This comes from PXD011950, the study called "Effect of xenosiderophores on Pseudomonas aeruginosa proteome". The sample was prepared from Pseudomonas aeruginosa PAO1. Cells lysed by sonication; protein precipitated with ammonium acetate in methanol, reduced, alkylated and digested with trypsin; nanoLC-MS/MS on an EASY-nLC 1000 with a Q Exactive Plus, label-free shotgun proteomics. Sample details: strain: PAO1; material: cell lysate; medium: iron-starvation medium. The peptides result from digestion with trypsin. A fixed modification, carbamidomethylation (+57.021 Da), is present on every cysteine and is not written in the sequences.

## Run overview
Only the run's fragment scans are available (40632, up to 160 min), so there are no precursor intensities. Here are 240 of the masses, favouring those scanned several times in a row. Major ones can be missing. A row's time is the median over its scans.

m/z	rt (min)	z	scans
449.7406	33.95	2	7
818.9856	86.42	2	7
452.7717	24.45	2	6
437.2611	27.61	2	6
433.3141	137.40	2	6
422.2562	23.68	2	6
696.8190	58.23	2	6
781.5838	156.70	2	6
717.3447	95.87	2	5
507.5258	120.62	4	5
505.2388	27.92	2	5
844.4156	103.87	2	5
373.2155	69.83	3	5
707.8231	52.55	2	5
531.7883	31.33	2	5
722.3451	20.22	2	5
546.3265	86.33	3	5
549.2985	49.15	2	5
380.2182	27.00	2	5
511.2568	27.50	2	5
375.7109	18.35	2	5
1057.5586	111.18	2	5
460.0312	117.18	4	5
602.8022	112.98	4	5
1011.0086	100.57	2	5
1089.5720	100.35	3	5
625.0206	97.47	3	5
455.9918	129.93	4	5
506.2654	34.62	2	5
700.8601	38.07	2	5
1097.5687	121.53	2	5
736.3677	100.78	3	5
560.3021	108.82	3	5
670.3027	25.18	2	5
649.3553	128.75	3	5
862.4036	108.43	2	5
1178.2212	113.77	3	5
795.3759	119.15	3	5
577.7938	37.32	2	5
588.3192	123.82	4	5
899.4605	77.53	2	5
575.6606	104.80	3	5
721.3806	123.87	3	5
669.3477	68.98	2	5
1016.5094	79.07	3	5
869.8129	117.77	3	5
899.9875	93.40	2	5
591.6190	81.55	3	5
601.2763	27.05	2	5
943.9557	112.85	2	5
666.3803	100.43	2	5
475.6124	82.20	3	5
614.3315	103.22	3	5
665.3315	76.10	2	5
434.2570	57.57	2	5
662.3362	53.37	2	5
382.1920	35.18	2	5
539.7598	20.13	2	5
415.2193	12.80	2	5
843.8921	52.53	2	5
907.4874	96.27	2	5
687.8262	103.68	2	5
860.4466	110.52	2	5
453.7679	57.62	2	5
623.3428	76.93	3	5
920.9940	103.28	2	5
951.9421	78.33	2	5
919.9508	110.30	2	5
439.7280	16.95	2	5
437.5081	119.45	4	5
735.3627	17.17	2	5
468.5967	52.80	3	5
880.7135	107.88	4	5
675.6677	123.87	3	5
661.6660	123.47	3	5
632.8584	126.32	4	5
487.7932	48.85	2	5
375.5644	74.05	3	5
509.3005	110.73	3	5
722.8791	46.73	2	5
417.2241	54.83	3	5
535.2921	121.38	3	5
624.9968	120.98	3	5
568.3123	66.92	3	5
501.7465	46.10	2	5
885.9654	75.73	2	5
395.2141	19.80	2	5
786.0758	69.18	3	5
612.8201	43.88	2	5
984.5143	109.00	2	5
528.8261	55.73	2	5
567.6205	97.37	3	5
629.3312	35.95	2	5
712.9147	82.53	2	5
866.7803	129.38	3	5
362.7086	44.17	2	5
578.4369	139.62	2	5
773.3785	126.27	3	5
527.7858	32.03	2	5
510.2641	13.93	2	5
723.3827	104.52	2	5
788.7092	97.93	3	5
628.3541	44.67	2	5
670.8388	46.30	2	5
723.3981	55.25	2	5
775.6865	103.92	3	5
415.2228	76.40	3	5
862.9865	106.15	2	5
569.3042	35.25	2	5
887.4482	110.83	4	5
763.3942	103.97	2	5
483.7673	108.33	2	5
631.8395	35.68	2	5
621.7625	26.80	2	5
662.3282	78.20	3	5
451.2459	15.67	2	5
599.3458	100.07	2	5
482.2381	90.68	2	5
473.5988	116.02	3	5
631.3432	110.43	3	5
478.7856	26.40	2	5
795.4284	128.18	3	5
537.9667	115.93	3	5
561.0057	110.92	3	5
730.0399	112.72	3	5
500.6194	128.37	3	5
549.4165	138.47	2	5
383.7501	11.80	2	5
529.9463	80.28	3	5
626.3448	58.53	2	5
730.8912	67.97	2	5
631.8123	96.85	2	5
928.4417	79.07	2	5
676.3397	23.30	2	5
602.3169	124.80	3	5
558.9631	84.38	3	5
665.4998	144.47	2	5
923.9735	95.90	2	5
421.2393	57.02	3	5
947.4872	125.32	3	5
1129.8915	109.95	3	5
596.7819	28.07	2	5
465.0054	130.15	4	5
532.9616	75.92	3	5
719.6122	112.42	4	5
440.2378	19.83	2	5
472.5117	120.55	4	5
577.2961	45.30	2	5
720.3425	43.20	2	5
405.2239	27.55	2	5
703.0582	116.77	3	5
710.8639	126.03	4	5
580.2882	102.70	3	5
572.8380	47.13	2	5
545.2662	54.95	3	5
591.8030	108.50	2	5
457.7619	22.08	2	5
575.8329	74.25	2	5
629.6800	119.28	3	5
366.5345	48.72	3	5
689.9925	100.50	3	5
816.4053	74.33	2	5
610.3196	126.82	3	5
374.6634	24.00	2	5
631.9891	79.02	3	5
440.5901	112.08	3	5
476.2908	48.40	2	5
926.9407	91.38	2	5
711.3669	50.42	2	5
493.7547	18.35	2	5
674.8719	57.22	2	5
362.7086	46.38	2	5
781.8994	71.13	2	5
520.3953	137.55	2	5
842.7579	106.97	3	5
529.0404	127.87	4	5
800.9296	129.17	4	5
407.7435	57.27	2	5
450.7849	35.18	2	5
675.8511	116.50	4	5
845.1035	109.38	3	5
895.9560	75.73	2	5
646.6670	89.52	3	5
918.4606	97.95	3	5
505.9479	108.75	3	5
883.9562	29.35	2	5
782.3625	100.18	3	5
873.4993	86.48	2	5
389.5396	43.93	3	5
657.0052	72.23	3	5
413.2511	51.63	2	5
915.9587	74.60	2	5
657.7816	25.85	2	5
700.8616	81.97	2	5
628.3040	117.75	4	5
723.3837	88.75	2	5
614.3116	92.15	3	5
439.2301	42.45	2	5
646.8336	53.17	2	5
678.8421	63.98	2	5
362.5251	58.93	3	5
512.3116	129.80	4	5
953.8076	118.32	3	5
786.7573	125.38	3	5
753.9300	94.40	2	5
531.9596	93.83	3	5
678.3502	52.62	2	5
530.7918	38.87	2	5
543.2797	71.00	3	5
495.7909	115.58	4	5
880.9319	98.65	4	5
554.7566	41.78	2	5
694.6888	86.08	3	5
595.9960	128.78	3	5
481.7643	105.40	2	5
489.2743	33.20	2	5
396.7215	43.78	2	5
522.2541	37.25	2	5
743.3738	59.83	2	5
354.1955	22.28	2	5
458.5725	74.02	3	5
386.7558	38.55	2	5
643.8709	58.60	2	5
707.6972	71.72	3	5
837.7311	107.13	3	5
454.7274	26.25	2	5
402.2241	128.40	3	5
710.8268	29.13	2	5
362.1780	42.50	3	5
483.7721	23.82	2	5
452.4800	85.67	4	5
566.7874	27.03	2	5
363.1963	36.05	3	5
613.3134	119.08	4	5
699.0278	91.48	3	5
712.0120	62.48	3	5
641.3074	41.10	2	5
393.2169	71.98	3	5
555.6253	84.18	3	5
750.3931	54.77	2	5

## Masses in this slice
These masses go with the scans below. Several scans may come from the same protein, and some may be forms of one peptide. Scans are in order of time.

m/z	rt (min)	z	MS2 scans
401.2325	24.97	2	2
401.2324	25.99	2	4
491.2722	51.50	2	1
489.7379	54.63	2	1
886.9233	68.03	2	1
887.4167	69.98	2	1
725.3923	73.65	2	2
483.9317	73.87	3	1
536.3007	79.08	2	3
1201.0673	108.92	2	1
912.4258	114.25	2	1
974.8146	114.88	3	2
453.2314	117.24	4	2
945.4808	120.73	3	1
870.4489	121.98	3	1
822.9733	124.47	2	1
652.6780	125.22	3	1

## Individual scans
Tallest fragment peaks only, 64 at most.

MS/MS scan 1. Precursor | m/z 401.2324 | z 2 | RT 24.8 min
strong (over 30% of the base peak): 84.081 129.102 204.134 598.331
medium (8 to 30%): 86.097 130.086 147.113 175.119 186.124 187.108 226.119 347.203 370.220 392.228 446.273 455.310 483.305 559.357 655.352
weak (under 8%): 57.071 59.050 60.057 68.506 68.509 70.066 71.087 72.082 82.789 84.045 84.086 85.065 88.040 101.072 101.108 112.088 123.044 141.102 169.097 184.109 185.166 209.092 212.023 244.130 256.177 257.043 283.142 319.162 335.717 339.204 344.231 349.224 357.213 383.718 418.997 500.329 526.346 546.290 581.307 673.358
Candidate: RVNIDGK (prob. 99%)
Fragment annotation: 72.082 -> immonium V, 84.081 -> immonium K-NH3, 86.097 -> immonium L/I, 88.040 -> immonium D, 101.108 -> immonium K, 112.088 -> immonium R-NH3, 129.102 -> y(1)-H2O, 130.086 -> y(1)-NH3, 147.113 -> y(1), 186.124 -> y(2)-H2O, 187.108 -> y(2)-NH3, 204.134 -> y(2), 256.177 -> b(2), 319.162 -> y(3), 370.220 -> b(3), 392.228 -> prec-H2O^2+, 455.310 -> a(4), 483.305 -> b(4), 546.290 -> y(5), 581.307 -> b(5)-NH3, 598.331 -> b(5), 655.352 -> b(6)

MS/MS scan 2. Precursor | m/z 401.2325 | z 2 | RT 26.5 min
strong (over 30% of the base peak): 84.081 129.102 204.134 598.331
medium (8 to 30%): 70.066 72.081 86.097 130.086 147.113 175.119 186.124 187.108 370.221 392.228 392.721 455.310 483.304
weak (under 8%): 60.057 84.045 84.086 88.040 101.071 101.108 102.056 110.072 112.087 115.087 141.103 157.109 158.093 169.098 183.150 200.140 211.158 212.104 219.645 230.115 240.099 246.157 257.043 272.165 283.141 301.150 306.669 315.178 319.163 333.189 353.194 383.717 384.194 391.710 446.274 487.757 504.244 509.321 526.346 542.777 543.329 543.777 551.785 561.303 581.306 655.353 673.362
The same precursor as scan 1, but 2 min later. Recurring here: that scan's b(3), b(4), b(5), b(6), y(1), y(2) and y(3).
Candidate: RVNIDGK (prob. 99%)
Fragment annotation: 72.081 -> immonium V, 84.081 -> immonium K-NH3, 86.097 -> immonium L/I, 88.040 -> immonium D, 101.108 -> immonium K, 112.087 -> immonium R-NH3, 129.102 -> y(1)-H2O, 130.086 -> y(1)-NH3, 147.113 -> y(1), 186.124 -> y(2)-H2O, 187.108 -> y(2)-NH3, 204.134 -> y(2), 301.150 -> y(3)-H2O, 319.163 -> y(3), 353.194 -> b(3)-NH3, 370.221 -> b(3), 392.228 -> prec-H2O^2+, 392.721 -> prec-NH3^2+, 455.310 -> a(4), 483.304 -> b(4), 581.306 -> b(5)-NH3, 598.331 -> b(5), 655.353 -> b(6)

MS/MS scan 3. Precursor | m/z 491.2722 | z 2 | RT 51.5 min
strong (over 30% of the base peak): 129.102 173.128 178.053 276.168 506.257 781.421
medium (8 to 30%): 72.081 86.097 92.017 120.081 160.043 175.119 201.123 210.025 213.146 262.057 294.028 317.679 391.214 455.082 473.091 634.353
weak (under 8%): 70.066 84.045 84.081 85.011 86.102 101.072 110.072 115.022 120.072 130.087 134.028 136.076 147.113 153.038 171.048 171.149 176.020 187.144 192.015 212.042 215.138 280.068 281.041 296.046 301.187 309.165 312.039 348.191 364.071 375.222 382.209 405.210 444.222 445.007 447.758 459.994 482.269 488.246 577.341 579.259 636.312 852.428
Candidate: SLFKTETR (prob. 99%)
Fragment annotation: 84.045 -> immonium E-H2O, 84.081 -> immonium K-NH3, 86.097 -> immonium L/I, 120.081 -> immonium F, 173.128 -> a(2), 175.119 -> y(1), 201.123 -> b(2), 276.168 -> y(2), 309.165 -> y(5)-NH3^2+, 317.679 -> y(5)^2+, 348.191 -> b(3), 382.209 -> y(6)-H2O^2+, 391.214 -> y(6)^2+, 405.210 -> y(3), 447.758 -> y(7)^2+, 482.269 -> prec-H2O^2+, 488.246 -> y(4)-H2O, 506.257 -> y(4), 577.341 -> b(5), 634.353 -> y(5), 781.421 -> y(6)

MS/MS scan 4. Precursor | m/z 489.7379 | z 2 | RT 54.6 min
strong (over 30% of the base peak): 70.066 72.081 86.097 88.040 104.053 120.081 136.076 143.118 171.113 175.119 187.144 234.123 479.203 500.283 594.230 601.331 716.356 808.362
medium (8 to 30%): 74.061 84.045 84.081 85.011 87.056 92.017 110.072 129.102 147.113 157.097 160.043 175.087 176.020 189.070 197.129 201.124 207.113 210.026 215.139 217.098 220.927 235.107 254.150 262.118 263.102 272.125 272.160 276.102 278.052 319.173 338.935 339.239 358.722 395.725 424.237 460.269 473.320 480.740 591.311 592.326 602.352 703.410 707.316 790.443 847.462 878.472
Candidate: GLTLDCGSR (prob. 99%)
Fragment annotation: 74.061 -> immonium T, 86.097 -> immonium L/I, 88.040 -> immonium D, 143.118 -> a(2), 171.113 -> b(2), 175.119 -> y(1), 254.150 -> b(3)-H2O, 272.160 -> b(3), 319.173 -> y(3), 479.203 -> y(4), 594.230 -> y(5), 707.316 -> y(6), 808.362 -> y(7)

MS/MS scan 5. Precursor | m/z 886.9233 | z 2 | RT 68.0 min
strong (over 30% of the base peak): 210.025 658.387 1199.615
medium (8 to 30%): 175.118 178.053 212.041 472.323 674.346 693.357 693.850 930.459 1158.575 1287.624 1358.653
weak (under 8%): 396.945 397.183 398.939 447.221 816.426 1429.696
Candidate: GASQAAEDINAAGGINGEK (prob. 90%)
Fragment annotation: 397.183 -> b(5)-H2O, 447.221 -> y(4), 674.346 -> y(7), 816.426 -> y(9), 930.459 -> y(10), 1158.575 -> y(12), 1287.624 -> y(13), 1358.653 -> y(14), 1429.696 -> y(15)

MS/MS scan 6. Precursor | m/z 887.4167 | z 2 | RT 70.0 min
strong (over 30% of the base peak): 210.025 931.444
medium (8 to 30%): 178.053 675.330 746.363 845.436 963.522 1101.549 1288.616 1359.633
Relative to scan 5, the neutral mass is about 0.99 Da heavier. Shifted by that mass: scan 5's y(7) to 675.330, y(10) to 931.444, y(13) to 1288.616, y(14) to 1359.633.
Candidate: GASQAAEDINAAGGIN(deam)GEK (prob. 80%)
Fragment annotation: 675.330 -> y(7), 746.363 -> y(8), 931.444 -> y(10), 1288.616 -> y(13), 1359.633 -> y(14)

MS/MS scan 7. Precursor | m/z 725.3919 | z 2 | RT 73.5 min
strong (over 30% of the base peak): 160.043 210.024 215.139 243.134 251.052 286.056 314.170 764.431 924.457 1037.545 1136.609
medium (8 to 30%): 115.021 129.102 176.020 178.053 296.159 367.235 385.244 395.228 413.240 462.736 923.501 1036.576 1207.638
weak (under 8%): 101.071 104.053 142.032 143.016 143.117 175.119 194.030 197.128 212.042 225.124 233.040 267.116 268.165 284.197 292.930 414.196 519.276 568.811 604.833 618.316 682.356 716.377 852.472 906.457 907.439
Candidate: ELAVLCPAGTYKK (prob. 90%)
Fragment annotation: 129.102 -> y(1)-H2O, 215.139 -> a(2), 225.124 -> b(2)-H2O, 243.134 -> b(2), 284.197 -> int. LAV, 296.159 -> b(3)-H2O, 314.170 -> b(3), 385.244 -> a(4), 395.228 -> b(4)-H2O, 413.240 -> b(4), 462.736 -> y(8)^2+, 519.276 -> y(9)^2+, 568.811 -> y(10)^2+, 716.377 -> prec-H2O^2+, 764.431 -> y(7), 906.457 -> y(8)-H2O, 907.439 -> y(8)-NH3, 924.457 -> y(8), 1037.545 -> y(9), 1136.609 -> y(10), 1207.638 -> y(11)

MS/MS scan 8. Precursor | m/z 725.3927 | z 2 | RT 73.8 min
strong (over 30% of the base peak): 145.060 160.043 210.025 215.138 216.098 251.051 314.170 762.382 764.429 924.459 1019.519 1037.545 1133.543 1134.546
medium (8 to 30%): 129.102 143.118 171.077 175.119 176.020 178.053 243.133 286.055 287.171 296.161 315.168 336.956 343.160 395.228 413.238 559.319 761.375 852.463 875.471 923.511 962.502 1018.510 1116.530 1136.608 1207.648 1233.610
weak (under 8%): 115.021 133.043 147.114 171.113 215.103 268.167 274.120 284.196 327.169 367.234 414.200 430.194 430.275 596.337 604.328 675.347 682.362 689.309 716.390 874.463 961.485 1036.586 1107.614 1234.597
The same precursor as scan 7 and at about the same time. The peaks in common include that scan's b(2), b(3), b(4), y(7), y(8), y(9), y(10) and y(11).
Candidate: ELAVLCPAGTYKK (prob. 99%)
Fragment annotation: 129.102 -> y(1)-H2O, 133.043 -> immonium C(cam), 147.114 -> y(1), 215.138 -> a(2), 243.133 -> b(2), 284.196 -> int. LAV, 296.161 -> b(3)-H2O, 314.170 -> b(3), 395.228 -> b(4)-H2O, 413.238 -> b(4), 596.337 -> y(5), 604.328 -> y(11)^2+, 716.390 -> prec-H2O^2+, 764.429 -> y(7), 924.459 -> y(8), 1037.545 -> y(9), 1136.608 -> y(10), 1207.648 -> y(11)

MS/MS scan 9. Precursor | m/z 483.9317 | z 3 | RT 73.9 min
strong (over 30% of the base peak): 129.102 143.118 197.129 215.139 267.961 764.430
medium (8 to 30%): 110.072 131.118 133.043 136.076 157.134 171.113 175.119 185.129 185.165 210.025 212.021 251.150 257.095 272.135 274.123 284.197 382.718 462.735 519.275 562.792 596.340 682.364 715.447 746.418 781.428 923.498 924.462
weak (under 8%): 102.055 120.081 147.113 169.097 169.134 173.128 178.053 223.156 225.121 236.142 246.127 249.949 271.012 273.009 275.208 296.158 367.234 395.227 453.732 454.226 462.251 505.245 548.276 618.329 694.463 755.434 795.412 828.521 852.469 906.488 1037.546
The same neutral mass as scan 8, at another charge and at about the same time. The peaks in common include that scan's y(1), y(5), y(7), y(8) and y(9).
Candidate: ELAVLCPAGTYKK (prob. 99%)
Fragment annotation: 102.055 -> a(1), 129.102 -> y(1)-H2O, 133.043 -> immonium C(cam), 136.076 -> immonium Y, 147.113 -> y(1), 215.139 -> a(2), 225.121 -> b(2)-H2O, 275.208 -> y(2), 284.197 -> int. LAV, 296.158 -> b(3)-H2O, 382.718 -> y(7)^2+, 395.227 -> b(4)-H2O, 453.732 -> y(8)-H2O^2+, 454.226 -> y(8)-NH3^2+, 462.735 -> y(8)^2+, 519.275 -> y(9)^2+, 596.340 -> y(5), 618.329 -> int. PAGTYK, 746.418 -> y(7)-H2O, 764.430 -> y(7), 924.462 -> y(8), 1037.546 -> y(9)

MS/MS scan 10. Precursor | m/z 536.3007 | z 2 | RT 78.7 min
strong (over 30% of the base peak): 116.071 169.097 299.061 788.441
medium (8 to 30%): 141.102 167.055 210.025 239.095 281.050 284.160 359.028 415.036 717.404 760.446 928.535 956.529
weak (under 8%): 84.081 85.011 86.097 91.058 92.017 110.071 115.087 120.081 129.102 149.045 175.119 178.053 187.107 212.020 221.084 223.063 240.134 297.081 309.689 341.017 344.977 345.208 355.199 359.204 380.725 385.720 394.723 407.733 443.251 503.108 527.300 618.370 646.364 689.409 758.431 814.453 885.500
Candidate: FRVGSVAAPAP (prob. 99%)
Fragment annotation: 116.071 -> y(1), 120.081 -> immonium F, 169.097 -> y(2)-H2O, 187.107 -> y(2), 240.134 -> int. AAP, 284.160 -> y(3), 355.199 -> y(4), 359.204 -> b(7)^2+, 385.720 -> b(8)-H2O^2+, 394.723 -> b(8)^2+, 443.251 -> b(9)^2+, 527.300 -> prec-H2O^2+, 618.370 -> a(6), 646.364 -> b(6), 689.409 -> a(7), 717.404 -> b(7), 760.446 -> a(8), 788.441 -> b(8), 885.500 -> b(9), 928.535 -> a(10), 956.529 -> b(10)

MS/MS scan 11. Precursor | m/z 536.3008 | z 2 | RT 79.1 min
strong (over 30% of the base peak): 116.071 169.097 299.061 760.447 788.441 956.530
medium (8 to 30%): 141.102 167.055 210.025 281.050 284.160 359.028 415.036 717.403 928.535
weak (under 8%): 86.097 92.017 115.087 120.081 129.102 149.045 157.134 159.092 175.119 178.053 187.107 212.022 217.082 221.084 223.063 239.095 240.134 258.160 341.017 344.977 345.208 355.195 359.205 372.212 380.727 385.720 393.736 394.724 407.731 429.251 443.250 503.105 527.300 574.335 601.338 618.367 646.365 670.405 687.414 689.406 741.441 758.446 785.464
The same precursor as scan 10 and at about the same time. The peaks in common include that scan's b(8), b(8)^2+, b(9)^2+, b(10), y(1), y(2), y(3) and y(4).
Candidate: FRVGSVAAPAP (prob. 99%)
Fragment annotation: 116.071 -> y(1), 120.081 -> immonium F, 169.097 -> y(2)-H2O, 187.107 -> y(2), 240.134 -> int. AAP, 284.160 -> y(3), 355.195 -> y(4), 359.205 -> b(7)^2+, 385.720 -> b(8)-H2O^2+, 394.724 -> b(8)^2+, 443.250 -> b(9)^2+, 527.300 -> prec-H2O^2+, 618.367 -> a(6), 646.365 -> b(6), 689.406 -> a(7), 717.403 -> b(7), 760.447 -> a(8), 788.441 -> b(8), 928.535 -> a(10), 956.530 -> b(10)

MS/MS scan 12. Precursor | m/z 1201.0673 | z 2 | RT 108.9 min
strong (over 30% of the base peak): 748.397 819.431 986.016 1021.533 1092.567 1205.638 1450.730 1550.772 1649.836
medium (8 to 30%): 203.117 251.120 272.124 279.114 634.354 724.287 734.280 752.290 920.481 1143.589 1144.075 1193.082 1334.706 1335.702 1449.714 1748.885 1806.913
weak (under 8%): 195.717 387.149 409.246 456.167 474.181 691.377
Candidate: FMSDDGVVTDELATTAGGPQYVK (prob. 99%)
Fragment annotation: 251.120 -> a(2), 272.124 -> int. DGV, 279.114 -> b(2), 387.149 -> int. DDGV, 409.246 -> y(3), 634.354 -> y(5), 691.377 -> y(6), 734.280 -> b(7)-H2O, 748.397 -> y(7), 752.290 -> b(7), 819.431 -> y(8), 920.481 -> y(9), 1021.533 -> y(10), 1092.567 -> y(11), 1205.638 -> y(12), 1334.706 -> y(13), 1335.702 -> y(13) 13C, 1449.714 -> y(14), 1450.730 -> y(14) 13C, 1550.772 -> y(15), 1649.836 -> y(16), 1748.885 -> y(17)

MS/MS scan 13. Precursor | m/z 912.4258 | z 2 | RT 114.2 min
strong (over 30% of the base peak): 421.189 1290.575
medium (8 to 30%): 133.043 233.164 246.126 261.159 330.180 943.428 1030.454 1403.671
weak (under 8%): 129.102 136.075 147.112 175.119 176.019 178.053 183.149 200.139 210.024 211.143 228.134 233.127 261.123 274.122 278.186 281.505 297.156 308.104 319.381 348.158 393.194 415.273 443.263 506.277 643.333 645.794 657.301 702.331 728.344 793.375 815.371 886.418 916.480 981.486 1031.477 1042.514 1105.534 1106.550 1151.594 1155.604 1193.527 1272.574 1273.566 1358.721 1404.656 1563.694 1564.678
Candidate: LFCLPYSGASAMTYSR (prob. 99%)
Fragment annotation: 133.043 -> immonium C(cam), 136.075 -> immonium Y, 175.119 -> y(1), 183.149 -> int. LP-CO, 211.143 -> int. LP, 233.127 -> int. PY-CO, 233.164 -> a(2), 246.126 -> int. CL-CO, 261.123 -> int. PY, 261.159 -> b(2), 274.122 -> int. CL, 308.104 -> int. FC, 348.158 -> int. PYS, 393.194 -> a(3), 421.189 -> b(3), 645.794 -> y(12)^2+, 657.301 -> y(5), 702.331 -> y(13)^2+, 728.344 -> y(6), 815.371 -> y(7), 886.418 -> y(8), 943.428 -> y(9), 1030.454 -> y(10), 1193.527 -> y(11), 1272.574 -> y(12)-H2O, 1273.566 -> y(12)-NH3, 1290.575 -> y(12), 1403.671 -> y(13), 1563.694 -> y(14)

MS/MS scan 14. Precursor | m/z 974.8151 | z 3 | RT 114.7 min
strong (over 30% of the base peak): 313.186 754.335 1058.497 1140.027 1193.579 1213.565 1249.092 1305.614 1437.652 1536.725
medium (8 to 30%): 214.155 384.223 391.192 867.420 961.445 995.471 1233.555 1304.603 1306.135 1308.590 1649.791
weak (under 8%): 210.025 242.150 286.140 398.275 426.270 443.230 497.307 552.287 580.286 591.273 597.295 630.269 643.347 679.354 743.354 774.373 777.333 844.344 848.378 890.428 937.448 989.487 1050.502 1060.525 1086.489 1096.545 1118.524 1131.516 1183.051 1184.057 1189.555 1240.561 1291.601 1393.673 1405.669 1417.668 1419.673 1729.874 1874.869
Candidate: IAQIAFYGGQSHLVEDPTQIYAESER (prob. 99%)
Fragment annotation: 214.155 -> int. QI-CO, 242.150 -> int. QI, 313.186 -> b(3), 384.223 -> int. AQIA, 391.192 -> y(3), 398.275 -> a(4), 426.270 -> b(4), 497.307 -> b(5), 591.273 -> y(5), 597.295 -> y(10)^2+, 754.335 -> y(6), 867.420 -> y(7), 937.448 -> y(16)^2+, 995.471 -> y(8), 1058.497 -> y(19)^2+, 1131.516 -> y(20)-NH3^2+, 1140.027 -> y(20)^2+, 1193.579 -> y(10), 1213.565 -> y(21)^2+, 1240.561 -> y(22)-NH3^2+, 1249.092 -> y(22)^2+, 1305.614 -> y(23)^2+, 1308.590 -> y(11), 1437.652 -> y(12), 1536.725 -> y(13), 1649.791 -> y(14), 1729.874 -> b(16)

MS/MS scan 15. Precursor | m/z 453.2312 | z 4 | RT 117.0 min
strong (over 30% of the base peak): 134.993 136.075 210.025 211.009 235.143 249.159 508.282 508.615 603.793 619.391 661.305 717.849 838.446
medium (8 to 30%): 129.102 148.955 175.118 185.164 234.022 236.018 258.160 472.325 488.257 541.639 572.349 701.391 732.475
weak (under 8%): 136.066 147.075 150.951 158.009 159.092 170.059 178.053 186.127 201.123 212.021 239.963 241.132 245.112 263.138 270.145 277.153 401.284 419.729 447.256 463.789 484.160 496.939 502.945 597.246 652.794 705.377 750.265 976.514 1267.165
Candidate: LYVIDCAHHEGLNIR (prob. 99%)
Fragment annotation: 136.075 -> immonium Y, 175.118 -> y(1), 235.143 -> int. YV-CO, 249.159 -> a(2), 263.138 -> int. YV, 277.153 -> b(2), 419.729 -> y(7)^2+, 484.160 -> int. DCAH, 488.257 -> y(8)^2+, 572.349 -> y(5), 603.793 -> y(10)^2+, 652.794 -> y(11)-NH3^2+, 661.305 -> y(11)^2+, 701.391 -> y(6), 717.849 -> y(12)^2+, 838.446 -> y(7)

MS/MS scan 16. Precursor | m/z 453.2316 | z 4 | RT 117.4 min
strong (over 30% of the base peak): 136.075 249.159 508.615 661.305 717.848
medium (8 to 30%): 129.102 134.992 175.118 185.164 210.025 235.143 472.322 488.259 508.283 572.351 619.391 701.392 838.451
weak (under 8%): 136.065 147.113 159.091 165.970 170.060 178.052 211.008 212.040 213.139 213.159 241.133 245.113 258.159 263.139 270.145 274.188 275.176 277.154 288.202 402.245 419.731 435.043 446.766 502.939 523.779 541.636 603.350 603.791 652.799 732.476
Same precursor as scan 15 and at about the same time. Recurring here: scan 15's y(5), y(6), y(7), y(7)^2+, y(8)^2+, y(10)^2+, y(11)^2+ and y(12)^2+.
Candidate: LYVIDCAHHEGLNIR (prob. 99%)
Fragment annotation: 136.075 -> immonium Y, 175.118 -> y(1), 185.164 -> int. VI-CO, 213.159 -> int. VI, 235.143 -> int. YV-CO, 249.159 -> a(2), 263.139 -> int. YV, 277.154 -> b(2), 288.202 -> y(2), 402.245 -> y(3), 419.731 -> y(7)^2+, 488.259 -> y(8)^2+, 523.779 -> y(9)^2+, 572.351 -> y(5), 603.791 -> y(10)^2+, 652.799 -> y(11)-NH3^2+, 661.305 -> y(11)^2+, 701.392 -> y(6), 717.848 -> y(12)^2+, 838.451 -> y(7)

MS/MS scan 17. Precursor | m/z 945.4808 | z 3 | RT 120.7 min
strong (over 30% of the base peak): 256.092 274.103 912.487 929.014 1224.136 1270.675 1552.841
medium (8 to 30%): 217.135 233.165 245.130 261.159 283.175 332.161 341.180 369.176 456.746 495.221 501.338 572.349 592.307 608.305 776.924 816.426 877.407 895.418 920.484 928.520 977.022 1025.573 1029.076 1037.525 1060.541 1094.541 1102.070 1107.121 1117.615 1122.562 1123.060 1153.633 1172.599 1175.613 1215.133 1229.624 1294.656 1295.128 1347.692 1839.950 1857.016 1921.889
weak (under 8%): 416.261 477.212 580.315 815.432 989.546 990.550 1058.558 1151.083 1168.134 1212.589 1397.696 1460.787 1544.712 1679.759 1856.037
Candidate: no reliable match

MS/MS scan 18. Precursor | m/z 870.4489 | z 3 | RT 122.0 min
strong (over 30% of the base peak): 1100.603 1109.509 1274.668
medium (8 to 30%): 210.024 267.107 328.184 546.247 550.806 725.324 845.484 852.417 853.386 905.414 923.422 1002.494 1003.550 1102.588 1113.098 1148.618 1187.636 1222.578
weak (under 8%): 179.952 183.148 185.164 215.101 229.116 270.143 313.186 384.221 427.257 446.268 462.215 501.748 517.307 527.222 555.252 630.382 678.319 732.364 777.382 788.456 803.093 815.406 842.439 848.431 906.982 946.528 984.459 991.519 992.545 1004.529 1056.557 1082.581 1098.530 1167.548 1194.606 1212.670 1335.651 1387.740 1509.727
Candidate: HEPYPTPTWLISSPGTGGTLATLGR (prob. 99%)
Fragment annotation: 267.107 -> b(2), 446.268 -> y(4), 462.215 -> b(8)^2+, 517.307 -> y(5), 527.222 -> b(4), 546.247 -> b(9)-H2O^2+, 550.806 -> y(12)^2+, 555.252 -> b(9)^2+, 630.382 -> y(6), 725.324 -> b(6), 788.456 -> y(8), 845.484 -> y(9), 905.414 -> b(8)-H2O, 923.422 -> b(8), 946.528 -> y(10), 1003.550 -> y(11), 1082.581 -> y(12)-H2O, 1100.603 -> y(12), 1109.509 -> b(9), 1187.636 -> y(13), 1222.578 -> b(10), 1274.668 -> y(14), 1335.651 -> b(11), 1387.740 -> y(15), 1509.727 -> b(13)

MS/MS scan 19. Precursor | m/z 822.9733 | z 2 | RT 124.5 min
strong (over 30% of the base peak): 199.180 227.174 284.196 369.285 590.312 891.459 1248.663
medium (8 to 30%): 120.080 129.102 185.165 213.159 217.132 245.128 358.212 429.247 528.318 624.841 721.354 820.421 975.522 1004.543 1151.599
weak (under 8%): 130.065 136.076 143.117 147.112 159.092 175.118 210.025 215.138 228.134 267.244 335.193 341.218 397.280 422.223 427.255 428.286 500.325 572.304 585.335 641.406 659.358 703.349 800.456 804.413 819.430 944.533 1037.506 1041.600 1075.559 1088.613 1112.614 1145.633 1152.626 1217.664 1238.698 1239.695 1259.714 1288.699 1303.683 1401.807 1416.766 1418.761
Candidate: LLGLPFIAVMPASTSK (prob. 99%)
Fragment annotation: 120.080 -> immonium F, 129.102 -> y(1)-H2O, 147.112 -> y(1), 199.180 -> a(2), 217.132 -> int. PF-CO, 227.174 -> b(2), 245.128 -> int. PF, 284.196 -> b(3), 335.193 -> y(3), 358.212 -> int. LPF, 369.285 -> a(4), 397.280 -> b(4), 422.223 -> y(4), 429.247 -> int. PFIA, 528.318 -> int. PFIAV, 572.304 -> y(6)-H2O, 590.312 -> y(6), 624.841 -> y(12)^2+, 641.406 -> b(6), 659.358 -> int. PFIAVM, 703.349 -> y(7)-H2O, 721.354 -> y(7), 820.421 -> y(8), 891.459 -> y(9), 1004.543 -> y(10), 1248.663 -> y(12), 1418.761 -> y(14)

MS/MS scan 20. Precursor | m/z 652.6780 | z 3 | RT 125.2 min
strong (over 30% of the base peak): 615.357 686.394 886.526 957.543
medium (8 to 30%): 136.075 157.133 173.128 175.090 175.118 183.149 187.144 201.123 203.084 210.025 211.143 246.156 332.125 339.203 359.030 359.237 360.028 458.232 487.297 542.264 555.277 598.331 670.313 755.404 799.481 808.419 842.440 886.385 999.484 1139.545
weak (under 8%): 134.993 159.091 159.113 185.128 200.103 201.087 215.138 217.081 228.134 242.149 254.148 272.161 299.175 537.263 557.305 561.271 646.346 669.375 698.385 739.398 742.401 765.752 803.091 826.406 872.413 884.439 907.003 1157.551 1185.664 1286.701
Candidate: MAEPLQTDLASLAQQLAR (prob. 99%)
Fragment annotation: 157.133 -> int. LA-CO, 173.128 -> int. SL-CO, 175.090 -> a(2), 175.118 -> y(1), 183.149 -> int. PL-CO, 185.128 -> int. LA, 200.103 -> int. AQ, 201.087 -> int. AE, 201.123 -> int. SL, 203.084 -> b(2), 211.143 -> int. PL, 217.081 -> int. TD, 242.149 -> int. LQ, 246.156 -> y(2), 254.148 -> int. LAS-H2O, 272.161 -> int. LAS, 332.125 -> b(3), 339.203 -> int. PLQ, 359.237 -> y(3), 487.297 -> y(4), 542.264 -> b(5), 555.277 -> int. PLQTD, 598.331 -> y(5)-NH3, 615.357 -> y(5), 669.375 -> y(6)-NH3, 670.313 -> b(6), 686.394 -> y(6), 799.481 -> y(7), 886.385 -> b(8), 957.543 -> y(9), 999.484 -> b(9), 1139.545 -> b(11)-H2O, 1157.551 -> b(11), 1185.664 -> y(11), 1286.701 -> y(12)

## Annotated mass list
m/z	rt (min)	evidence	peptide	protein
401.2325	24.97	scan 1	RVNIDGK	Glycoprotein (A0A367MFT9)
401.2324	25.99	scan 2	RVNIDGK	Glycoprotein (A0A367MFT9)
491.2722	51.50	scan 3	SLFKTETR	Glycoprotein (A0A367MFT9)
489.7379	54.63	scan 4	GLTLDCGSR	cds1
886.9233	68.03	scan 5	GASQAAEDINAAGGINGEK	PA4913
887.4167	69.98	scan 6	GASQAAEDINAAGGIN(deam)GEK (uncertain)	PA4913, if the peptide is right
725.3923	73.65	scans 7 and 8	ELAVLCPAGTYKK	Glycoprotein (A0A367MFT9)
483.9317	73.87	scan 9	ELAVLCPAGTYKK	Glycoprotein (A0A367MFT9)
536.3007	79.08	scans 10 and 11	FRVGSVAAPAP	Glycoprotein (A0A367MFT9)
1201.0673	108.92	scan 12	FMSDDGVVTDELATTAGGPQYVK	PA4913
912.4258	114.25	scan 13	LFCLPYSGASAMTYSR	Probable thioesterase (Q9I170)
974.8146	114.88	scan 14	IAQIAFYGGQSHLVEDPTQIYAESER	cds1
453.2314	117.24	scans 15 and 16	LYVIDCAHHEGLNIR	Glycoprotein (A0A367MFT9)
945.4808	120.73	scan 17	unlabelled	-
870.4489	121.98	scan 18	HEPYPTPTWLISSPGTGGTLATLGR	cds1
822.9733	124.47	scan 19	LLGLPFIAVMPASTSK	cds1
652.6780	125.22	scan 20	MAEPLQTDLASLAQQLAR	Probable thioesterase (Q9I170)

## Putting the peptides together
- Scans 1, 2, 3, 7, 8, 9, 10, 11, 15 and 16: 5 peptides of Glycoprotein (DT376_03340, A0A367MFT9). These scans cover residues 6-20, 50-64, 83-95 and 139-149 of its 149 residues.
- Scans 4, 14, 18 and 19: 4 peptides of L-cysteine desulfhydrase Cds1 (cds1, Q9I4R3). These scans cover residues 96-111, 114-139, 177-201 and 232-240 of its 365 residues.
- Scans 5 and 12: 2 peptides of Amino acid binding protein (PA4913, Q9HUQ0). These scans cover residues 51-69 and 249-271 of its 374 residues. Scan 6 may belong here too.
- Scans 13 and 20: 2 peptides of Probable thioesterase (PA2411, Q9I170). These scans cover residues 8-23 and 46-63 of its 254 residues.